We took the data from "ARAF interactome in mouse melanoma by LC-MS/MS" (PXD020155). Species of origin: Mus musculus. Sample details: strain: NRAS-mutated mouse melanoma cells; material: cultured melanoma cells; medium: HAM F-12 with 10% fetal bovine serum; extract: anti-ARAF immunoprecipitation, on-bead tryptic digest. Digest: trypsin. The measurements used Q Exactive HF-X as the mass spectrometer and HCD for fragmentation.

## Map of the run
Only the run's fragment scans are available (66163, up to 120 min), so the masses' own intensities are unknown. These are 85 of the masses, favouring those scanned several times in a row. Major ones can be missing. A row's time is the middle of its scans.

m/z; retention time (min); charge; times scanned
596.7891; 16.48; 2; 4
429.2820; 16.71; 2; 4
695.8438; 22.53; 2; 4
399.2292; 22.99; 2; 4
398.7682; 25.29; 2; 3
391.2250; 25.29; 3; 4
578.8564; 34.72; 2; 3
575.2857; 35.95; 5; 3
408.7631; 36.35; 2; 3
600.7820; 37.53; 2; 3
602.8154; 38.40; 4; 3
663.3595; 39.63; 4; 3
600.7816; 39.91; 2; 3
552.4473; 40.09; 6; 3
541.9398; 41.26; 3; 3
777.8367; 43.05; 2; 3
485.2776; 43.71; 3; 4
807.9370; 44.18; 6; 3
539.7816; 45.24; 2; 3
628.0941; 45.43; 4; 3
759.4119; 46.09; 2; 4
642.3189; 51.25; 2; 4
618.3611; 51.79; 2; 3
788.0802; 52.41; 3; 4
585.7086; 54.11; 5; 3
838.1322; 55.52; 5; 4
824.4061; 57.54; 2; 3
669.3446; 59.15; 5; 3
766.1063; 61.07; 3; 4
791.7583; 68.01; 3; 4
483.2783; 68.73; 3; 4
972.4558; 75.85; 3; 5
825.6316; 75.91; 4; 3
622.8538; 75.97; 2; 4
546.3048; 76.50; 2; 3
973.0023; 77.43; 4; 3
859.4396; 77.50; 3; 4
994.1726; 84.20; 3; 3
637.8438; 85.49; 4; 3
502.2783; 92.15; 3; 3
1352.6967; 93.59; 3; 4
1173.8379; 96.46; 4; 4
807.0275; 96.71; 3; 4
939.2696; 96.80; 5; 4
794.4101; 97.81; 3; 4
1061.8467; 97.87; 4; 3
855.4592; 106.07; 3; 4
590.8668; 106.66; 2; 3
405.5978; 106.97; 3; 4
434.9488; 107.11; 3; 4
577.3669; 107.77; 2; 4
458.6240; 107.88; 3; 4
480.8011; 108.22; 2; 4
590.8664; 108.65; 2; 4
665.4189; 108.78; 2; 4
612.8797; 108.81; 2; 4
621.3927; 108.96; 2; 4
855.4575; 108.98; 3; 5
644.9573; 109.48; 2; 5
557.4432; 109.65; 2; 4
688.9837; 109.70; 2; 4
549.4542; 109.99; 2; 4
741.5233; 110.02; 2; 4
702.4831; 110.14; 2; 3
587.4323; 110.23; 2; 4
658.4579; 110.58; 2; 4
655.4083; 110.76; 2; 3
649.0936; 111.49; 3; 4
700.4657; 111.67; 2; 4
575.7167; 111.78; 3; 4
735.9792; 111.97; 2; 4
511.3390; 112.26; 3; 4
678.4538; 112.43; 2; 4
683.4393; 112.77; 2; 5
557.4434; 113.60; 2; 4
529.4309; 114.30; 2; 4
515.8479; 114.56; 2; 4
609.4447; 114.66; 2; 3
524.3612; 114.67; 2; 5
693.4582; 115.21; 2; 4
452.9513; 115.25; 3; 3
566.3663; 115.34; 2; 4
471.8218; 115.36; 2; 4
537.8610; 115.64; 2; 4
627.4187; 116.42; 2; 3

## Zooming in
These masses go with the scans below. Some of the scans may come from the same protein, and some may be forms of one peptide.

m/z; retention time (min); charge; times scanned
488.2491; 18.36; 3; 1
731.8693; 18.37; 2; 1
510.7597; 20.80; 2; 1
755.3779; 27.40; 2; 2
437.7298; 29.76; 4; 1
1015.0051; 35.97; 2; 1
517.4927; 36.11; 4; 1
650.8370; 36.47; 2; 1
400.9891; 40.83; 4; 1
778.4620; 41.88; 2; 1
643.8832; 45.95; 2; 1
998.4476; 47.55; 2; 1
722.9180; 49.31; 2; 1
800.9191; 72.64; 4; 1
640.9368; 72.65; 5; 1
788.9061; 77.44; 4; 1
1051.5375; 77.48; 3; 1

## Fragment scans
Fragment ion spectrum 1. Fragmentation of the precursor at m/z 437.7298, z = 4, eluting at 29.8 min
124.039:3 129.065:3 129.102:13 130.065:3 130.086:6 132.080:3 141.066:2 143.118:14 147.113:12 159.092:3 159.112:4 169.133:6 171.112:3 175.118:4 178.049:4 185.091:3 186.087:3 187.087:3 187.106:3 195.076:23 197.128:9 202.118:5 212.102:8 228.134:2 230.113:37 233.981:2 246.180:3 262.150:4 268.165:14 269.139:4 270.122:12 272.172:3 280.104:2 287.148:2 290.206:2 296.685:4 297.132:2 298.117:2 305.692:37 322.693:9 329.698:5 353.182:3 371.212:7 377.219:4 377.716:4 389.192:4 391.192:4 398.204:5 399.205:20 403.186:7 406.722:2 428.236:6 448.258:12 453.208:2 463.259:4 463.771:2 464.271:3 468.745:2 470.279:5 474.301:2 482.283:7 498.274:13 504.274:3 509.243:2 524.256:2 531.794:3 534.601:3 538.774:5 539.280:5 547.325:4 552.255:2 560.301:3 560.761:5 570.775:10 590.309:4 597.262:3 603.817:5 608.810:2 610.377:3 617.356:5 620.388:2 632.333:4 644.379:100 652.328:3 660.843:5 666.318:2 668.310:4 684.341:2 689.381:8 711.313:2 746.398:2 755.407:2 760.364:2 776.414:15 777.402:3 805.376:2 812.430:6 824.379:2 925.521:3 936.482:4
Peak annotations:
m/z 147.113: y1
m/z 610.377: y5
m/z 305.692: y5(2+)
m/z 812.430: y7
m/z 406.722: y7(2+)
m/z 925.521: y8
m/z 463.259: y8(2+)
m/z 531.794: y9(2+)
m/z 560.301: y10(2+)
m/z 603.817: y11(2+)
m/z 660.843: y12(2+)
m/z 428.236: b3
m/z 936.482: b8
m/z 468.745: b8(2+)
m/z 534.601: b14(3+)
m/z 129.102: y1-H2O
m/z 130.086: y1-NH3
m/z 398.204: y7-NH3(2+)
m/z 652.328: y12-NH3(2+)
m/z 297.132: b2-H2O
m/z 298.117: b2-NH3
m/z 524.256: b4-H2O
m/z 668.310: b6-H2O
m/z 805.376: b7-H2O
m/z 403.186: b7-H2O(2+)
m/z 560.761: b10-H2O(2+)
m/z 287.148: a2
m/z 453.208: internal HISD
m/z 464.271: internal VRHA
m/z 159.092: imm. W
Top candidate: QWLNSGHISDVRHAK
Match probability: 0.99
Source protein: Protein phosphatase 1 regulatory subunit 12A (Ppp1r12a, Q9DBR7)

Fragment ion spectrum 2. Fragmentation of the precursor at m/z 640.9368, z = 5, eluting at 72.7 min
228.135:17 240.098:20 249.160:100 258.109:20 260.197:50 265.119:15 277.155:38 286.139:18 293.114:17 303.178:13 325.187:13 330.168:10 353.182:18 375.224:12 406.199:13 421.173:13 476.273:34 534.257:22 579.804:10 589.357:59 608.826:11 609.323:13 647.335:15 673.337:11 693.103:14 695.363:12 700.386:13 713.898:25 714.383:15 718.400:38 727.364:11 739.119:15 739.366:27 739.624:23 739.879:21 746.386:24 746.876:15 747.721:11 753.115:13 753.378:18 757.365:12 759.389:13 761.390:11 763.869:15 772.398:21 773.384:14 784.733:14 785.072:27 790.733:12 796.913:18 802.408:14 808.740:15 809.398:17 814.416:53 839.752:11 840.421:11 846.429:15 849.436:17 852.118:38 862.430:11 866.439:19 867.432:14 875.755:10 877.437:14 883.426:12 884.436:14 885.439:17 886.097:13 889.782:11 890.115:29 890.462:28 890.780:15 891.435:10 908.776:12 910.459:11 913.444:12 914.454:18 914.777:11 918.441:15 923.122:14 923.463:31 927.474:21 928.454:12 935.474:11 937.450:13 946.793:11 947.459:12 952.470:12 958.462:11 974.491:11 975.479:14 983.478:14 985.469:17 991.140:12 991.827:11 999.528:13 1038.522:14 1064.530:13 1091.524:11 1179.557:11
Peak annotations:
m/z 260.197: y2
m/z 375.224: y3
m/z 476.273: y4
m/z 589.357: y5
m/z 718.400: y6
m/z 849.436: y7
m/z 1064.530: y9
m/z 1179.557: y10
m/z 935.474: y16(2+)
m/z 999.528: y17(2+)
m/z 747.721: y19(3+)
m/z 790.733: y20(3+)
m/z 814.416: y21(3+)
m/z 852.118: y22(3+)
m/z 277.155: b2
m/z 406.199: b3
m/z 534.257: b4
m/z 647.335: b5
m/z 784.733: b20(3+)
m/z 700.386: y6-H2O
m/z 714.383: b12-NH3(2+)
m/z 249.160: a2
m/z 330.168: internal LTD
m/z 421.173: internal YEQ
m/z 785.072: b20(3+) M+1
Top candidate: LYEQILAENEKLKAQLHDTNMELTDLK
Match probability: 0.99
Source protein: Protein phosphatase 1 regulatory subunit 12A (Ppp1r12a, Q9DBR7)

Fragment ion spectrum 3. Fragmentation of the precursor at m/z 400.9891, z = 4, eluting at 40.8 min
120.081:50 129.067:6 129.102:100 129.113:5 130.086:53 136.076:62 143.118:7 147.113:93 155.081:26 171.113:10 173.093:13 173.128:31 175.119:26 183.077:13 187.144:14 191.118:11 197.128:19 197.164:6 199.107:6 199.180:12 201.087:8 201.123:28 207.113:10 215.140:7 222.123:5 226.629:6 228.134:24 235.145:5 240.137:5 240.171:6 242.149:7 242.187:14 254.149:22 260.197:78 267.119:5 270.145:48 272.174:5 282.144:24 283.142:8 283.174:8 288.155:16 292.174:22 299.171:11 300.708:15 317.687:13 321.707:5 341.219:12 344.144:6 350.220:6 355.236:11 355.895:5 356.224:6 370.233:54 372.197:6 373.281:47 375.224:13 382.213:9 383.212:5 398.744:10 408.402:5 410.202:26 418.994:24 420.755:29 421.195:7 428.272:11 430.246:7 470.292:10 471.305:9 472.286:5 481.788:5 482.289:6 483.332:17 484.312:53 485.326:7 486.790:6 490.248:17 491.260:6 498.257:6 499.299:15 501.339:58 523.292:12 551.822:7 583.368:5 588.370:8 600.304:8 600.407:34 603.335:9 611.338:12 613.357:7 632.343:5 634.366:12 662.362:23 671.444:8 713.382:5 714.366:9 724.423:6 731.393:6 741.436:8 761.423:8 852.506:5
Peak annotations:
m/z 175.119: y1
m/z 428.272: y3
m/z 321.707: y5(2+)
m/z 370.233: y6(2+)
m/z 420.755: y7(2+)
m/z 470.292: y8(2+)
m/z 551.822: y9(2+)
m/z 499.299: b5
m/z 662.362: b6
m/z 471.305: a5
m/z 634.366: a6
m/z 129.113: imm. R
m/z 136.076: imm. Y
Top candidate: GTRLAYVTPTIPRR
Match probability: 0.90
Source protein: Protein phosphatase 1 regulatory subunit 12A (Ppp1r12a, Q9DBR7)

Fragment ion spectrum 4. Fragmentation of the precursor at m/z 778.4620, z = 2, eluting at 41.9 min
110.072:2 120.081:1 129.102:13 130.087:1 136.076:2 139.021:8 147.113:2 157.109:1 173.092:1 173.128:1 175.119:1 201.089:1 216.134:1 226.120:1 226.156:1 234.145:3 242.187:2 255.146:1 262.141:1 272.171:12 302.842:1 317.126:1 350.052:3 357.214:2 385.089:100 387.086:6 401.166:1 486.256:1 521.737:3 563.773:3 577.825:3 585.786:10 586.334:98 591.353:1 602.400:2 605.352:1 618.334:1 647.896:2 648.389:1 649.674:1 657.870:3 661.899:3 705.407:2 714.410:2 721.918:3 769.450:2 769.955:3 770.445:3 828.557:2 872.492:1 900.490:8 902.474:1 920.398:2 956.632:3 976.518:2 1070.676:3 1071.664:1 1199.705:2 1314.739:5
Peak annotations:
m/z 147.113: y1
m/z 234.145: y2
m/z 602.400: y5
m/z 828.557: y7
m/z 956.632: y9
m/z 1070.676: y10
m/z 1199.705: y11
m/z 1314.739: y12
m/z 657.870: y12(2+)
m/z 721.918: y13(2+)
m/z 242.187: b2
m/z 357.214: b3
m/z 486.256: b4
m/z 605.352: b11(2+)
m/z 661.899: b12(2+)
m/z 705.407: b13(2+)
m/z 129.102: y1-H2O
m/z 130.087: y1-NH3
m/z 216.134: y2-H2O
m/z 591.353: y11-H2O(2+)
m/z 769.450: p-H2O(2+)
m/z 769.955: p-NH3(2+)
Top candidate: LKDENGALIRVISK
Match probability: 0.90
Source protein: Protein phosphatase 1 regulatory subunit 12A (Ppp1r12a, Q9DBR7) (or a close relative)

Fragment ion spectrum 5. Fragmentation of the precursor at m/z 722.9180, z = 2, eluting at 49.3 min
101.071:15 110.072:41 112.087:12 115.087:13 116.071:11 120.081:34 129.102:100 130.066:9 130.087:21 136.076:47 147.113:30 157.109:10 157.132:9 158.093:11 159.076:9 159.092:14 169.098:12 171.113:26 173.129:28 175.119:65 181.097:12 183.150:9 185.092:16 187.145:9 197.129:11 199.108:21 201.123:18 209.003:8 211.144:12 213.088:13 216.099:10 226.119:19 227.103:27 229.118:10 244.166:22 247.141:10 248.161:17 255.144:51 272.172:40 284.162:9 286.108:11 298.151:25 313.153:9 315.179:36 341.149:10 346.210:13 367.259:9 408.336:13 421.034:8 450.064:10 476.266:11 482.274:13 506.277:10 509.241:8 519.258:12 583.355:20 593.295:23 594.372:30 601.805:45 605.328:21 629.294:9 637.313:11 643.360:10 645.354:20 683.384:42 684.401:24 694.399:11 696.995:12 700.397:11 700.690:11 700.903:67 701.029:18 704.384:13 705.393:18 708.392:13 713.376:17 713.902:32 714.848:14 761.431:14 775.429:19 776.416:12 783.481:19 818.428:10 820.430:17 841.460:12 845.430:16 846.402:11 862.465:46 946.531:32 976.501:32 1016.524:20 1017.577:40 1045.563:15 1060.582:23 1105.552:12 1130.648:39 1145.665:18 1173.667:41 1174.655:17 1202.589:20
Peak annotations:
m/z 175.119: y1
m/z 272.172: y2
m/z 583.355: y5
m/z 684.401: y6
m/z 783.481: y7
m/z 946.531: y8
m/z 1017.577: y9
m/z 1130.648: y10
m/z 694.399: y12(2+)
m/z 159.076: b2
m/z 315.179: b3
m/z 761.431: b7
m/z 862.465: b8
m/z 1060.582: b10
m/z 1173.667: b11
m/z 157.109: y1-H2O
m/z 158.093: y1-NH3
m/z 255.144: y2-NH3
m/z 298.151: b3-NH3
m/z 482.274: b5-NH3
m/z 1145.665: a11
m/z 713.902: p-H2O(2+)
m/z 112.087: imm. R-NH3
m/z 136.076: imm. Y
Top candidate: GTRLAYVTPTIPR
Match probability: 0.99
Source protein: Protein phosphatase 1 regulatory subunit 12A (Ppp1r12a, Q9DBR7)
Probable co-eluting peptide: LGAPENSGISTLER, 2+, precursor 722.38. Ions: b2 171.113, y5 605.328, y7 775.429, y9 976.501, y10 1105.552

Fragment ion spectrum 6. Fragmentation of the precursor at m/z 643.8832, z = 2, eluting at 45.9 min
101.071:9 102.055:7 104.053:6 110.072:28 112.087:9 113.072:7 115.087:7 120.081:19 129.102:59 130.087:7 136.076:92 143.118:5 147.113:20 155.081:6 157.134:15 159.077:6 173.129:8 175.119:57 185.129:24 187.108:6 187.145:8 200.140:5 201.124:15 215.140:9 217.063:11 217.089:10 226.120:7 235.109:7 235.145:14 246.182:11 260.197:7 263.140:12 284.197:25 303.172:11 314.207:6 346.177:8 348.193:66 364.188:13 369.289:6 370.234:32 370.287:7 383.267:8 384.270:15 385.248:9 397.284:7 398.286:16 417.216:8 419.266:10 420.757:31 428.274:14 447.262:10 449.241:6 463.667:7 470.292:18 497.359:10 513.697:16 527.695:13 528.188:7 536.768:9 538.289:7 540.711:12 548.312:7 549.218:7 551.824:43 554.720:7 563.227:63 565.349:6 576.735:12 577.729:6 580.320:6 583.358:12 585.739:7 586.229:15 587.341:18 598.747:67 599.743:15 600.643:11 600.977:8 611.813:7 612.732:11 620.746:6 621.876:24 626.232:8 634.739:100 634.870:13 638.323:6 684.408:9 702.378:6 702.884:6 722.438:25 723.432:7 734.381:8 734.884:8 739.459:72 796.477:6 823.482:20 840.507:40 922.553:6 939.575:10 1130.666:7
Against scan 3, the neutral mass is about 314.18 Da lighter. Recurring here: that scan's y1, y3, y6(2+), y7(2+), y8(2+) and y9(2+). Shifted by that mass: that scan's b5 to 185.129 (b2 here), b6 to 348.193 (b3 here).
Peak annotations:
m/z 175.119: y1
m/z 428.274: y3
m/z 739.459: y6
m/z 370.234: y6(2+)
m/z 840.507: y7
m/z 420.757: y7(2+)
m/z 939.575: y8
m/z 470.292: y8(2+)
m/z 551.824: y9(2+)
m/z 587.341: y10(2+)
m/z 185.129: b2
m/z 348.193: b3
m/z 447.262: b4
m/z 548.312: b5
m/z 722.438: y6-NH3
m/z 823.482: y7-NH3
m/z 922.553: y8-NH3
m/z 157.134: a2
m/z 419.266: a4
m/z 346.177: internal YVT-H2O
m/z 364.188: internal YVT
m/z 565.349: internal PTIPR
m/z 112.087: imm. R-NH3
m/z 136.076: imm. Y
Top candidate: LAYVTPTIPRR
Match probability: 0.99
Source protein: Protein phosphatase 1 regulatory subunit 12A (Ppp1r12a, Q9DBR7)

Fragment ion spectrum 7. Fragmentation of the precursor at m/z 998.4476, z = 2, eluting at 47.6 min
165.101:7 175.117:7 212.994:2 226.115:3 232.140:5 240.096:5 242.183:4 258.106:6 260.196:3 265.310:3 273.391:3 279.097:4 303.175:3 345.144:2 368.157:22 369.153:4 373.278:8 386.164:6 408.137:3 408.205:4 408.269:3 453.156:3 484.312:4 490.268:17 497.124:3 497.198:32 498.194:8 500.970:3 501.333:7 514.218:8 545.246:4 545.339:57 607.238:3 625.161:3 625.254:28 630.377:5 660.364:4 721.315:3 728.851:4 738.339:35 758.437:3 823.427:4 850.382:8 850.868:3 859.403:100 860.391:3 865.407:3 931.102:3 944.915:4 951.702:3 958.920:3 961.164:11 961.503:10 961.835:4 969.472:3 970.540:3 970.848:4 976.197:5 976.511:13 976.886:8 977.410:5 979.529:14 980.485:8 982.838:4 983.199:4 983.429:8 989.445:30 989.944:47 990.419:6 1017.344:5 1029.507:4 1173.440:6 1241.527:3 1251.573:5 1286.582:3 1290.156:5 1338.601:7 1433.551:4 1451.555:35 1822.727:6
Peak annotations:
m/z 175.117: y1
m/z 232.140: y2
m/z 545.339: y5
m/z 660.364: y6
m/z 823.427: y7
m/z 979.529: y8
m/z 728.851: y13(2+)
m/z 859.403: y16(2+)
m/z 279.097: b2
m/z 453.156: b4
m/z 1017.344: b10
m/z 1451.555: b13
m/z 961.503: y8-H2O
m/z 1251.573: y11-NH3
m/z 850.382: y16-H2O(2+)
m/z 1433.551: b13-H2O
m/z 989.445: p-H2O(2+)
m/z 989.944: p-NH3(2+)
Top candidate: YDSSSTSSSDRYDSLLGR
Match probability: 0.99
Source protein: Protein phosphatase 1 regulatory subunit 12A (Ppp1r12a, Q9DBR7)

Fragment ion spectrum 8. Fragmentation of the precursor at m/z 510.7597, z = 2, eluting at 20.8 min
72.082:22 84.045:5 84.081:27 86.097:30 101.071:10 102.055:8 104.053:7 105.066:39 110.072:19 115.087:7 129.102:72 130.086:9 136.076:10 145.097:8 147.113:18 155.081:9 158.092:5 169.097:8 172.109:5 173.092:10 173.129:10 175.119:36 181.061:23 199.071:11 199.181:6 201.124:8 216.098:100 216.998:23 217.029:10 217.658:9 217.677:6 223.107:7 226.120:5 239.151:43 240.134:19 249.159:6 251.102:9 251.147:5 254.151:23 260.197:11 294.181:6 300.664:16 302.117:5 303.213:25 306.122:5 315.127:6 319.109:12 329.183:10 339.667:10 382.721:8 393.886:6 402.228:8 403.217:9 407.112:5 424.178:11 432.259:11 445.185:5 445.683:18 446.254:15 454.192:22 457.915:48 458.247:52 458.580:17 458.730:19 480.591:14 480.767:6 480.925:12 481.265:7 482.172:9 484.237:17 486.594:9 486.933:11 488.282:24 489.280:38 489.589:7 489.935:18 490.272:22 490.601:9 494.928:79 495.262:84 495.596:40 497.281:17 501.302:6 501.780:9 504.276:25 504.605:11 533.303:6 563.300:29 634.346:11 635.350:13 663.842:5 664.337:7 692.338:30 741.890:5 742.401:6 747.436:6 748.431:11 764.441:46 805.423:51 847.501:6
Peak annotations:
m/z 175.119: y1
m/z 303.213: y2
m/z 432.259: y3
m/z 563.300: y4
m/z 692.338: y5
m/z 805.423: y6
m/z 403.217: y6(2+)
m/z 216.098: b2
m/z 329.183: b3
m/z 158.092: y1-NH3
m/z 458.247: y7-H2O(2+)
m/z 458.730: y7-NH3(2+)
m/z 199.071: b2-NH3
m/z 84.045: imm. E-H2O
m/z 84.081: imm. K-NH3
m/z 86.097: imm. L/I
m/z 101.071: imm. Q
m/z 102.055: imm. E
m/z 104.053: imm. M
Top candidate: SQLEMEKR
Match probability: 0.99
Source protein: Protein phosphatase 1 regulatory subunit 12A (Ppp1r12a, Q9DBR7)

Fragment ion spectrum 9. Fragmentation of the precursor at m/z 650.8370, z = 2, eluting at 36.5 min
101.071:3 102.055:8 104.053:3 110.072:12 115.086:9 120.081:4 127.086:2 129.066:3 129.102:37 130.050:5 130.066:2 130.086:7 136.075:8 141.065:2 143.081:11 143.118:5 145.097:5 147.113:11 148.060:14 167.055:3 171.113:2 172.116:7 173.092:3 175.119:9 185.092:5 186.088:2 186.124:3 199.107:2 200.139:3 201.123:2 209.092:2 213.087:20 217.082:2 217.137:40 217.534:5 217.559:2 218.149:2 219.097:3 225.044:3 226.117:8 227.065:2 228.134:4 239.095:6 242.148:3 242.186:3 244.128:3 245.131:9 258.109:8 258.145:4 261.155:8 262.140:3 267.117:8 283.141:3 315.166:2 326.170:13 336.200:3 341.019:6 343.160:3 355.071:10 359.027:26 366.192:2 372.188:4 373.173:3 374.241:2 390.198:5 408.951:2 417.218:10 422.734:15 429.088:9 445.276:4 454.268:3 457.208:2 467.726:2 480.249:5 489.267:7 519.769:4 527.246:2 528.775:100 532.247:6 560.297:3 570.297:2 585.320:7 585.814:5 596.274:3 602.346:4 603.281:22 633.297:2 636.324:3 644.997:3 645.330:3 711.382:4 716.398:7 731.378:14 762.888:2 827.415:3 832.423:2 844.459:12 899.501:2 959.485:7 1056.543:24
Peak annotations:
m/z 175.119: y1
m/z 417.218: y3
m/z 532.247: y4
m/z 603.281: y5
m/z 731.378: y6
m/z 366.192: y6(2+)
m/z 844.459: y7
m/z 422.734: y7(2+)
m/z 959.485: y8
m/z 480.249: y8(2+)
m/z 1056.543: y9
m/z 528.775: y9(2+)
m/z 585.320: y10(2+)
m/z 245.131: b2
m/z 457.208: b4
m/z 570.297: b5
m/z 519.769: y9-H2O(2+)
m/z 217.137: a2
m/z 185.092: internal PD-CO
m/z 200.139: internal KA
m/z 213.087: internal PD
m/z 242.186: internal LK
m/z 315.166: internal KAD
m/z 326.170: internal LPD
m/z 454.268: internal PDLK
m/z 101.071: imm. Q
m/z 104.053: imm. M
Top candidate: MLPDLKADNQR
Match probability: 0.99
Source protein: Protein phosphatase 1 regulatory subunit 12A (Ppp1r12a, Q9DBR7)

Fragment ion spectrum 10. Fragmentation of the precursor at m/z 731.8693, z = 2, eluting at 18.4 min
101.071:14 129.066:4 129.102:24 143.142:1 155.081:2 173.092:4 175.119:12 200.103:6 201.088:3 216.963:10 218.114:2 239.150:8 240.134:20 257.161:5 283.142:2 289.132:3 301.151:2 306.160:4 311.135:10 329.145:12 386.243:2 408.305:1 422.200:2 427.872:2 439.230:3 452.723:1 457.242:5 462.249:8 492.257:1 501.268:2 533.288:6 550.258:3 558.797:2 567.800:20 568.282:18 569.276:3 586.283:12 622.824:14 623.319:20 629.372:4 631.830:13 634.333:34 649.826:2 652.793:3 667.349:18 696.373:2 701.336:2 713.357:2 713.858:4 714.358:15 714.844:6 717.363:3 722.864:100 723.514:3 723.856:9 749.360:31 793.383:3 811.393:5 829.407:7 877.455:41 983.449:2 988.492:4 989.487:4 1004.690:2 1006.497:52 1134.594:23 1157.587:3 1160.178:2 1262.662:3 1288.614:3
Peak annotations:
m/z 175.119: y1
m/z 306.160: y2
m/z 462.249: y4
m/z 533.288: y5
m/z 634.333: y6
m/z 749.360: y7
m/z 877.455: y8
m/z 439.230: y8(2+)
m/z 1006.497: y9
m/z 1134.594: y10
m/z 567.800: y10(2+)
m/z 1262.662: y11
m/z 631.830: y11(2+)
m/z 667.349: y12(2+)
m/z 201.088: b2
m/z 329.145: b3
m/z 457.242: b4
m/z 586.283: b5
m/z 829.407: b7
m/z 1157.587: b11
m/z 1288.614: b12
m/z 289.132: y2-NH3
m/z 988.492: y9-H2O
m/z 558.797: y10-H2O(2+)
m/z 622.824: y11-H2O(2+)
m/z 623.319: y11-NH3(2+)
m/z 311.135: b3-H2O
m/z 696.373: b6-H2O
m/z 811.393: b7-H2O
m/z 173.092: a2
m/z 301.151: a3
m/z 722.864: p-H2O(2+)
m/z 129.066: internal AG
m/z 200.103: internal AQ
m/z 257.161: internal QK
m/z 386.243: internal KEK
m/z 501.268: internal KEKD
m/z 101.071: imm. Q
m/z 989.487: y9-H2O M+1
Top candidate: EAQKEKDTAGVMR
Match probability: 0.99
Source protein: Protein phosphatase 1 regulatory subunit 12A (Ppp1r12a, Q9DBR7)

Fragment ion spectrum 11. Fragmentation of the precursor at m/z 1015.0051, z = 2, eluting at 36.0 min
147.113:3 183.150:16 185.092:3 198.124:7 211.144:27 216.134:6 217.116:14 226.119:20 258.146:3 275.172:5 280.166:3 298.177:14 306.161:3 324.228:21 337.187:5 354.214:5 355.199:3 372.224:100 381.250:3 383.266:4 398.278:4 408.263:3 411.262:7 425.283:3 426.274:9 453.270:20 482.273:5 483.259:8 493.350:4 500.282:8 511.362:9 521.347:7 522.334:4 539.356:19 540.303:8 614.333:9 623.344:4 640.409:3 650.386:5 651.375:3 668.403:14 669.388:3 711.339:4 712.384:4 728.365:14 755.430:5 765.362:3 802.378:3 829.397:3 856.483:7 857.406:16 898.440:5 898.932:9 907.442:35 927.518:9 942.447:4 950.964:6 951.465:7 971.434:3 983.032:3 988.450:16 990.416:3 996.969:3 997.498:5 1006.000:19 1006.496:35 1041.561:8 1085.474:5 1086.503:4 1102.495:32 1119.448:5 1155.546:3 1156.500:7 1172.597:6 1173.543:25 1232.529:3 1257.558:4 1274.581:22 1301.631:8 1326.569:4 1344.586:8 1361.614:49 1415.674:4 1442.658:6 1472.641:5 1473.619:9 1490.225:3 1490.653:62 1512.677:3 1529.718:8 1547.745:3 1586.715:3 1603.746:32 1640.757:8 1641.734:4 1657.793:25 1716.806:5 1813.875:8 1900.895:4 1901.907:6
Peak annotations:
m/z 147.113: y1
m/z 275.172: y2
m/z 372.224: y3
m/z 500.282: y4
m/z 614.333: y5
m/z 728.365: y6
m/z 857.406: y7
m/z 988.450: y8
m/z 1102.495: y9
m/z 1173.543: y10
m/z 1274.581: y11
m/z 1361.614: y12
m/z 1490.653: y13
m/z 1603.746: y14
m/z 802.378: y14(2+)
m/z 1716.806: y15
m/z 1813.875: y16
m/z 907.442: y16(2+)
m/z 1900.895: y17
m/z 950.964: y17(2+)
m/z 216.134: b2
m/z 426.274: b4
m/z 539.356: b5
m/z 668.403: b6
m/z 755.430: b7
m/z 856.483: b8
m/z 927.518: b9
m/z 1041.561: b10
m/z 1172.597: b11
m/z 1301.631: b12
m/z 1415.674: b13
m/z 1529.718: b14
m/z 765.362: b14(2+)
m/z 1657.793: b15
m/z 829.397: b15(2+)
m/z 258.146: y2-NH3
m/z 354.214: y3-H2O
m/z 355.199: y3-NH3
m/z 482.273: y4-H2O
m/z 483.259: y4-NH3
m/z 711.339: y6-NH3
m/z 971.434: y8-NH3
m/z 1085.474: y9-NH3
m/z 1156.500: y10-NH3
m/z 1257.558: y11-NH3
m/z 1344.586: y12-NH3
m/z 1472.641: y13-H2O
m/z 1473.619: y13-NH3
m/z 1586.715: y14-NH3
m/z 898.440: y16-H2O(2+)
m/z 898.932: y16-NH3(2+)
m/z 942.447: y17-NH3(2+)
m/z 198.124: b2-H2O
m/z 408.263: b4-H2O
m/z 521.347: b5-H2O
m/z 522.334: b5-NH3
m/z 650.386: b6-H2O
m/z 651.375: b6-NH3
m/z 1512.677: b14-NH3
m/z 1640.757: b15-NH3
m/z 398.278: a4
m/z 511.362: a5
m/z 1006.000: p-H2O(2+)
m/z 1006.496: p-NH3(2+)
m/z 183.150: internal PL-CO
m/z 185.092: internal SP
m/z 211.144: internal PL
m/z 226.119: internal QP
m/z 280.166: internal SPL-H2O
m/z 298.177: internal SPL
m/z 324.228: internal PLI
m/z 411.262: internal SPLI
m/z 453.270: internal PLIE
m/z 540.303: internal PLIES
m/z 951.465: y17(2+) M+1
m/z 1901.907: y17 M+1
Top candidate: KSPLIESTANMENNQPQK
Match probability: 0.99
Source protein: Protein phosphatase 1 regulatory subunit 12A (Ppp1r12a, Q9DBR7)

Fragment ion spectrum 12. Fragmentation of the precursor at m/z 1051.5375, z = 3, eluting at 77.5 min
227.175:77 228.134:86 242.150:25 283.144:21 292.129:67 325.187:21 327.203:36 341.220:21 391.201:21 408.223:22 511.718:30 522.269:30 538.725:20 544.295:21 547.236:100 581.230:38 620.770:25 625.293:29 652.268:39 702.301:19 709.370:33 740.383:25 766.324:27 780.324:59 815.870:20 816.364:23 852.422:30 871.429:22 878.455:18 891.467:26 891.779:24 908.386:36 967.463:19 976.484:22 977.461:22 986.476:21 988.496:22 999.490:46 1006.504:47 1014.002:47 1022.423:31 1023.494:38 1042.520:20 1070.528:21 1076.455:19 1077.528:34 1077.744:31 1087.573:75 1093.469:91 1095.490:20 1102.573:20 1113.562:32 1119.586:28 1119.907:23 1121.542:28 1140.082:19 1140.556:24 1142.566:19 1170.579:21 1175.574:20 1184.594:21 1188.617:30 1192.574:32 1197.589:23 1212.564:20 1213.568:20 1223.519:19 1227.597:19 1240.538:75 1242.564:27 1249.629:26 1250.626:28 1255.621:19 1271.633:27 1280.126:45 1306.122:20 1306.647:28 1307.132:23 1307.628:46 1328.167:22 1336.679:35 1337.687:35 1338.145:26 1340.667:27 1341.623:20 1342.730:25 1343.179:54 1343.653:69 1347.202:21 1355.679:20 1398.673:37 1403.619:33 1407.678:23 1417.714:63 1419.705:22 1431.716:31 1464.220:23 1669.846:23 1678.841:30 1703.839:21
Peak annotations:
m/z 740.383: y7
m/z 544.295: y10(2+)
m/z 1188.617: y11
m/z 1431.716: y13
m/z 1140.082: y20(2+)
m/z 1197.589: y21(2+)
m/z 1307.628: y23(2+)
m/z 227.175: b2
m/z 1087.573: b10
m/z 1398.673: y25-NH3(2+)
m/z 1703.839: b15-H2O
m/z 852.422: b15-H2O(2+)
Top candidate: LLIQAGYDVNIKDYDGWTPLHAAAHWGK
Match probability: 0.90
Source protein: Protein phosphatase 1 regulatory subunit 12A (Ppp1r12a, Q9DBR7)

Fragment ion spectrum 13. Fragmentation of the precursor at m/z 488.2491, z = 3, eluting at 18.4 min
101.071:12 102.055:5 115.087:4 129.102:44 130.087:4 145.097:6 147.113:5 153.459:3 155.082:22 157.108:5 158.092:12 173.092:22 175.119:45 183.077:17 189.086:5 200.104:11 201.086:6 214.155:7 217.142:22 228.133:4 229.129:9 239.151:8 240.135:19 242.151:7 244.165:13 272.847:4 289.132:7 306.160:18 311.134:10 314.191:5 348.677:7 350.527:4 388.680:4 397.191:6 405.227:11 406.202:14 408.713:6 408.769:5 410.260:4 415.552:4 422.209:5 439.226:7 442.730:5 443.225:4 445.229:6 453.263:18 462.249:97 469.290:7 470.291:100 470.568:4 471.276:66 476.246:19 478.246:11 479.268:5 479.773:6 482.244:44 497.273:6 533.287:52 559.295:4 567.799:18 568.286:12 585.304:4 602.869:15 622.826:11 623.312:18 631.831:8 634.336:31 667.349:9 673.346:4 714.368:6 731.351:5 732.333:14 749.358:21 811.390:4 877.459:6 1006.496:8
Same neutral mass as scan 10, at another charge and at about the same time. The peaks in common include scan 10's y6, y7, y8, y8(2+), y9, y10(2+), y11(2+) and y12(2+).
Peak annotations:
m/z 175.119: y1
m/z 306.160: y2
m/z 405.227: y3
m/z 462.249: y4
m/z 533.287: y5
m/z 634.336: y6
m/z 749.358: y7
m/z 877.459: y8
m/z 439.226: y8(2+)
m/z 1006.496: y9
m/z 567.799: y10(2+)
m/z 631.831: y11(2+)
m/z 667.349: y12(2+)
m/z 201.086: b2
m/z 714.368: b6
m/z 157.108: y1-H2O
m/z 158.092: y1-NH3
m/z 289.132: y2-NH3
m/z 445.229: y4-NH3
m/z 731.351: y7-H2O
m/z 732.333: y7-NH3
m/z 559.295: y10-NH3(2+)
m/z 622.826: y11-H2O(2+)
m/z 623.312: y11-NH3(2+)
m/z 183.077: b2-H2O
m/z 311.134: b3-H2O
m/z 811.390: b7-H2O
m/z 406.202: b7-H2O(2+)
m/z 102.055: a1
m/z 173.092: a2
m/z 482.244: p-H2O(3+)
m/z 200.104: internal AQ
m/z 228.133: internal AGV
m/z 101.071: imm. Q
Top candidate: EAQKEKDTAGVMR
Match probability: 0.99
Source protein: Protein phosphatase 1 regulatory subunit 12A (Ppp1r12a, Q9DBR7)

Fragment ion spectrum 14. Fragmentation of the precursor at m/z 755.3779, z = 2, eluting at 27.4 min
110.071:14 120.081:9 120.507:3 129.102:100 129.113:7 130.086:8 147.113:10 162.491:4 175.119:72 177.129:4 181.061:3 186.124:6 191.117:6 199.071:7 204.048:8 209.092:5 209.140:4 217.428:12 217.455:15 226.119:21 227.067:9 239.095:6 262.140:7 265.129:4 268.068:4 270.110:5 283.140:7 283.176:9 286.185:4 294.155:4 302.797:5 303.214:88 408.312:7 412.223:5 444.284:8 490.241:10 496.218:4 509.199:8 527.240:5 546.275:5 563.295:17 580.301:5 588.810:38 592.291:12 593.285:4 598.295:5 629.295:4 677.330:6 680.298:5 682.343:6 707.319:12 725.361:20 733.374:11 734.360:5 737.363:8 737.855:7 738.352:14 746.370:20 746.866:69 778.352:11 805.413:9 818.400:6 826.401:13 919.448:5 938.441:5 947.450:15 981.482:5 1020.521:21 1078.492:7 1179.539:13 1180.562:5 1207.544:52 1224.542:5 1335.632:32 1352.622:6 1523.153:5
Against scan 8, this peptide measures about 489.24 Da heavier. Recurring here: that scan's y1, y2, y4 and y6.
Peak annotations:
m/z 175.119: y1
m/z 303.214: y2
m/z 563.295: y4
m/z 805.413: y6
m/z 1020.521: y8
m/z 588.810: y9(2+)
m/z 490.241: b4
m/z 818.400: b7
m/z 947.450: b8
m/z 1078.492: b9
m/z 1207.544: b10
m/z 1335.632: b11
m/z 286.185: y2-NH3
m/z 546.275: y4-NH3
m/z 580.301: y9-NH3(2+)
m/z 191.117: a2
m/z 1179.539: a10
m/z 746.370: p-H2O(2+)
m/z 746.866: p-NH3(2+)
m/z 120.081: imm. F
m/z 129.113: imm. R
Top candidate: FADRSQLEMEKR
Match probability: 0.99
Source protein: Protein phosphatase 1 regulatory subunit 12A (Ppp1r12a, Q9DBR7)

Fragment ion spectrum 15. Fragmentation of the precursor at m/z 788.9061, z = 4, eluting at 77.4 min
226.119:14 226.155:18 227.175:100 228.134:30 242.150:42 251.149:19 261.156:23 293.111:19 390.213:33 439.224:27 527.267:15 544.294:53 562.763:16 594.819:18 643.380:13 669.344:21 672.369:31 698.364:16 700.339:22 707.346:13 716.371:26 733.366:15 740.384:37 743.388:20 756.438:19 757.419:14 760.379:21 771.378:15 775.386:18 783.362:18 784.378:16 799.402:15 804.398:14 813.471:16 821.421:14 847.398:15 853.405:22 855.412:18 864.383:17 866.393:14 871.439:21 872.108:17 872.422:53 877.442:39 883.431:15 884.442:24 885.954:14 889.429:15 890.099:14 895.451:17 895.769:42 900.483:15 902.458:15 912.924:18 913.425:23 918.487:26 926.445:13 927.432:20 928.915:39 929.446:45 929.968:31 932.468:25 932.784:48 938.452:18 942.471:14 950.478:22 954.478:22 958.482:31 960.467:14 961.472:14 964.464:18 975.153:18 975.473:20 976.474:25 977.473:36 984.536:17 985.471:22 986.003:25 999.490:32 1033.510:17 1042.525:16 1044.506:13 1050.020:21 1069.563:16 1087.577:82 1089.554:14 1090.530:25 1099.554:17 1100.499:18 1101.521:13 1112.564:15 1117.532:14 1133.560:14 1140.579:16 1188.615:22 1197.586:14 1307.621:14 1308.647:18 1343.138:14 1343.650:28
Same neutral mass as scan 12, at another charge and at about the same time. The peaks in common include that scan's b2, b10, y7, y10(2+), y11, y21(2+) and y23(2+).
Peak annotations:
m/z 390.213: y3
m/z 527.267: y4
m/z 669.344: y6
m/z 740.384: y7
m/z 877.442: y8
m/z 439.224: y8(2+)
m/z 544.294: y10(2+)
m/z 1188.615: y11
m/z 594.819: y11(2+)
m/z 716.371: y13(2+)
m/z 855.412: y15(2+)
m/z 912.924: y16(2+)
m/z 1090.530: y19(2+)
m/z 760.379: y20(3+)
m/z 1197.586: y21(2+)
m/z 1307.621: y23(2+)
m/z 1343.138: y24(2+)
m/z 895.769: y24(3+)
m/z 938.452: y25(3+)
m/z 227.175: b2
m/z 1087.577: b10
m/z 1033.510: b18(2+)
m/z 1069.563: b10-H2O
m/z 913.425: y16(2+) M+1
m/z 1343.650: y24(2+) M+1
Top candidate: LLIQAGYDVNIKDYDGWTPLHAAAHWGK
Match probability: 0.99
Source protein: Protein phosphatase 1 regulatory subunit 12A (Ppp1r12a, Q9DBR7)

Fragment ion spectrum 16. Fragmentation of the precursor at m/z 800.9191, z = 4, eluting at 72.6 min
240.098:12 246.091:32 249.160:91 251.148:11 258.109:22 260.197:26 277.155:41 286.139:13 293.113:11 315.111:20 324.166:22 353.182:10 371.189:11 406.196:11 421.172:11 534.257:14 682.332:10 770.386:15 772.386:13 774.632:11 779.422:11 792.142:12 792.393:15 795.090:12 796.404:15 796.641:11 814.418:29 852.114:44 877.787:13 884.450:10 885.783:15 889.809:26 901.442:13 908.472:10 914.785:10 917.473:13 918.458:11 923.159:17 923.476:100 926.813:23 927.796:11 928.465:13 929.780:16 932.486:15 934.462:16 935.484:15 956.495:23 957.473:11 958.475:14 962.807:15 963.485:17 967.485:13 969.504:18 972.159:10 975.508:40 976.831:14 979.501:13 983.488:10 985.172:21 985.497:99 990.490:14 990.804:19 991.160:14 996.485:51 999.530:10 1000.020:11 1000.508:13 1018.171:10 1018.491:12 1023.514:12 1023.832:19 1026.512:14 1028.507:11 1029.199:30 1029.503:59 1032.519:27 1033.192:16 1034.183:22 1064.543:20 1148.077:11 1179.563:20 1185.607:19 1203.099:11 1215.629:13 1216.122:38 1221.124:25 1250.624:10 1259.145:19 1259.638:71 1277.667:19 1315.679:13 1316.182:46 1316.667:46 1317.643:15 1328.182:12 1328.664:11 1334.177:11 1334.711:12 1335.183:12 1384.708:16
The same neutral mass as scan 2, at another charge and at about the same time. Recurring here: that scan's b4, y2, y9, y10, y16(2+), y17(2+), y21(3+) and y22(3+).
Peak annotations:
m/z 260.197: y2
m/z 963.485: y8
m/z 1064.543: y9
m/z 1179.563: y10
m/z 935.484: y16(2+)
m/z 999.530: y17(2+)
m/z 1185.607: y20(2+)
m/z 1221.124: y21(2+)
m/z 814.418: y21(3+)
m/z 1277.667: y22(2+)
m/z 852.114: y22(3+)
m/z 889.809: y23(3+)
m/z 932.486: y24(3+)
m/z 975.508: y25(3+)
m/z 277.155: b2
m/z 406.196: b3
m/z 534.257: b4
m/z 770.386: y13-H2O(2+)
m/z 249.160: a2
m/z 421.172: internal YEQ
Top candidate: LYEQILAENEKLKAQLHDTNMELTDLK
Match probability: 0.90
Source protein: Protein phosphatase 1 regulatory subunit 12A (Ppp1r12a, Q9DBR7)

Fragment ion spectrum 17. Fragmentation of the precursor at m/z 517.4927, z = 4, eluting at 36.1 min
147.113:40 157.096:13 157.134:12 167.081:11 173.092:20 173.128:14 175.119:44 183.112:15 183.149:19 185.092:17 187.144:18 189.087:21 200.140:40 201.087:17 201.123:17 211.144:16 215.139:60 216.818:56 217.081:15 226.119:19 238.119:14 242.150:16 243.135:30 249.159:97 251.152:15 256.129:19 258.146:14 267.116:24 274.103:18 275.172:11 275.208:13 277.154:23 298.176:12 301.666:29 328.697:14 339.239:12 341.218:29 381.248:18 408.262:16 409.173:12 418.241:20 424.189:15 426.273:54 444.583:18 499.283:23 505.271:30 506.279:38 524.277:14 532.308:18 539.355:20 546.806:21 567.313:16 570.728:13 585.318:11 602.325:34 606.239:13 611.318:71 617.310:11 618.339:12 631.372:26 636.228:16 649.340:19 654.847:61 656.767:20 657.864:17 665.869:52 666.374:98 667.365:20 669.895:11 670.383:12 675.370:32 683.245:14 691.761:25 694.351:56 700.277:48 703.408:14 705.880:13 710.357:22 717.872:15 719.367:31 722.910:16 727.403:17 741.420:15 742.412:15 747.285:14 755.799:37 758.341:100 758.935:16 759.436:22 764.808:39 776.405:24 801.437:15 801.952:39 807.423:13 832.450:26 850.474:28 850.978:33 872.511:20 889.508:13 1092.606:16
Peak annotations:
m/z 147.113: y1
m/z 275.172: y2
m/z 570.728: y9(2+)
m/z 606.239: y10(2+)
m/z 656.767: y11(2+)
m/z 700.277: y12(2+)
m/z 764.808: y13(2+)
m/z 157.096: b3(2+)
m/z 426.273: b4
m/z 539.355: b5
m/z 258.146: y2-NH3
m/z 691.761: y12-NH3(2+)
m/z 755.799: y13-H2O(2+)
m/z 408.262: b4-H2O
Top candidate: KSPLIESTANMENNQPQK + a calcium ion in place of two protons (+37.947 Da) (site open)
Match probability: 0.40
Source protein: Protein phosphatase 1 regulatory subunit 12A (Ppp1r12a, Q9DBR7), if the peptide is right

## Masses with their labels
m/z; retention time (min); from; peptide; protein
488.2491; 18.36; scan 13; EAQKEKDTAGVMR; Ppp1r12a
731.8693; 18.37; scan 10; EAQKEKDTAGVMR; Ppp1r12a
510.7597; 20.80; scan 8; SQLEMEKR; Ppp1r12a
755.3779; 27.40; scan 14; FADRSQLEMEKR; Ppp1r12a
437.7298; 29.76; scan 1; QWLNSGHISDVRHAK; Ppp1r12a
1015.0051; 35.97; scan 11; KSPLIESTANMENNQPQK; Ppp1r12a
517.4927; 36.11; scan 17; KSPLIESTANMENNQPQK + a calcium ion in place of two protons (+37.947 Da) (site open) (only a guess); Ppp1r12a, if the peptide is right
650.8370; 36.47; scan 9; MLPDLKADNQR; Ppp1r12a
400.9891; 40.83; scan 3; GTRLAYVTPTIPRR; Ppp1r12a
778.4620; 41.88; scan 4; LKDENGALIRVISK; Ppp1r12a (or a close relative)
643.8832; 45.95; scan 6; LAYVTPTIPRR; Ppp1r12a
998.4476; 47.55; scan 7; YDSSSTSSSDRYDSLLGR; Ppp1r12a
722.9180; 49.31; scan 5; GTRLAYVTPTIPR; Ppp1r12a
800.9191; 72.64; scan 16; LYEQILAENEKLKAQLHDTNMELTDLK; Ppp1r12a
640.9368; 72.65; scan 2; LYEQILAENEKLKAQLHDTNMELTDLK; Ppp1r12a
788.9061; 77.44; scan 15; LLIQAGYDVNIKDYDGWTPLHAAAHWGK; Ppp1r12a
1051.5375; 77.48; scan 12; LLIQAGYDVNIKDYDGWTPLHAAAHWGK; Ppp1r12a

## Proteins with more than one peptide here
- Scans 1, 2, 3, 4, 5, 6, 7, 8, 9, 10, 11, 12, 13, 14, 15 and 16: 13 peptides of Protein phosphatase 1 regulatory subunit 12A (Ppp1r12a, Q9DBR7). These scans cover residues 183-197, 217-244, 298-315, 457-469, 491-504, 889-906, 934-960, 973-984 and 1002-1026 of its 1029 residues. 1 of the peptides could also come from a close relative. Scan 17 may belong here too.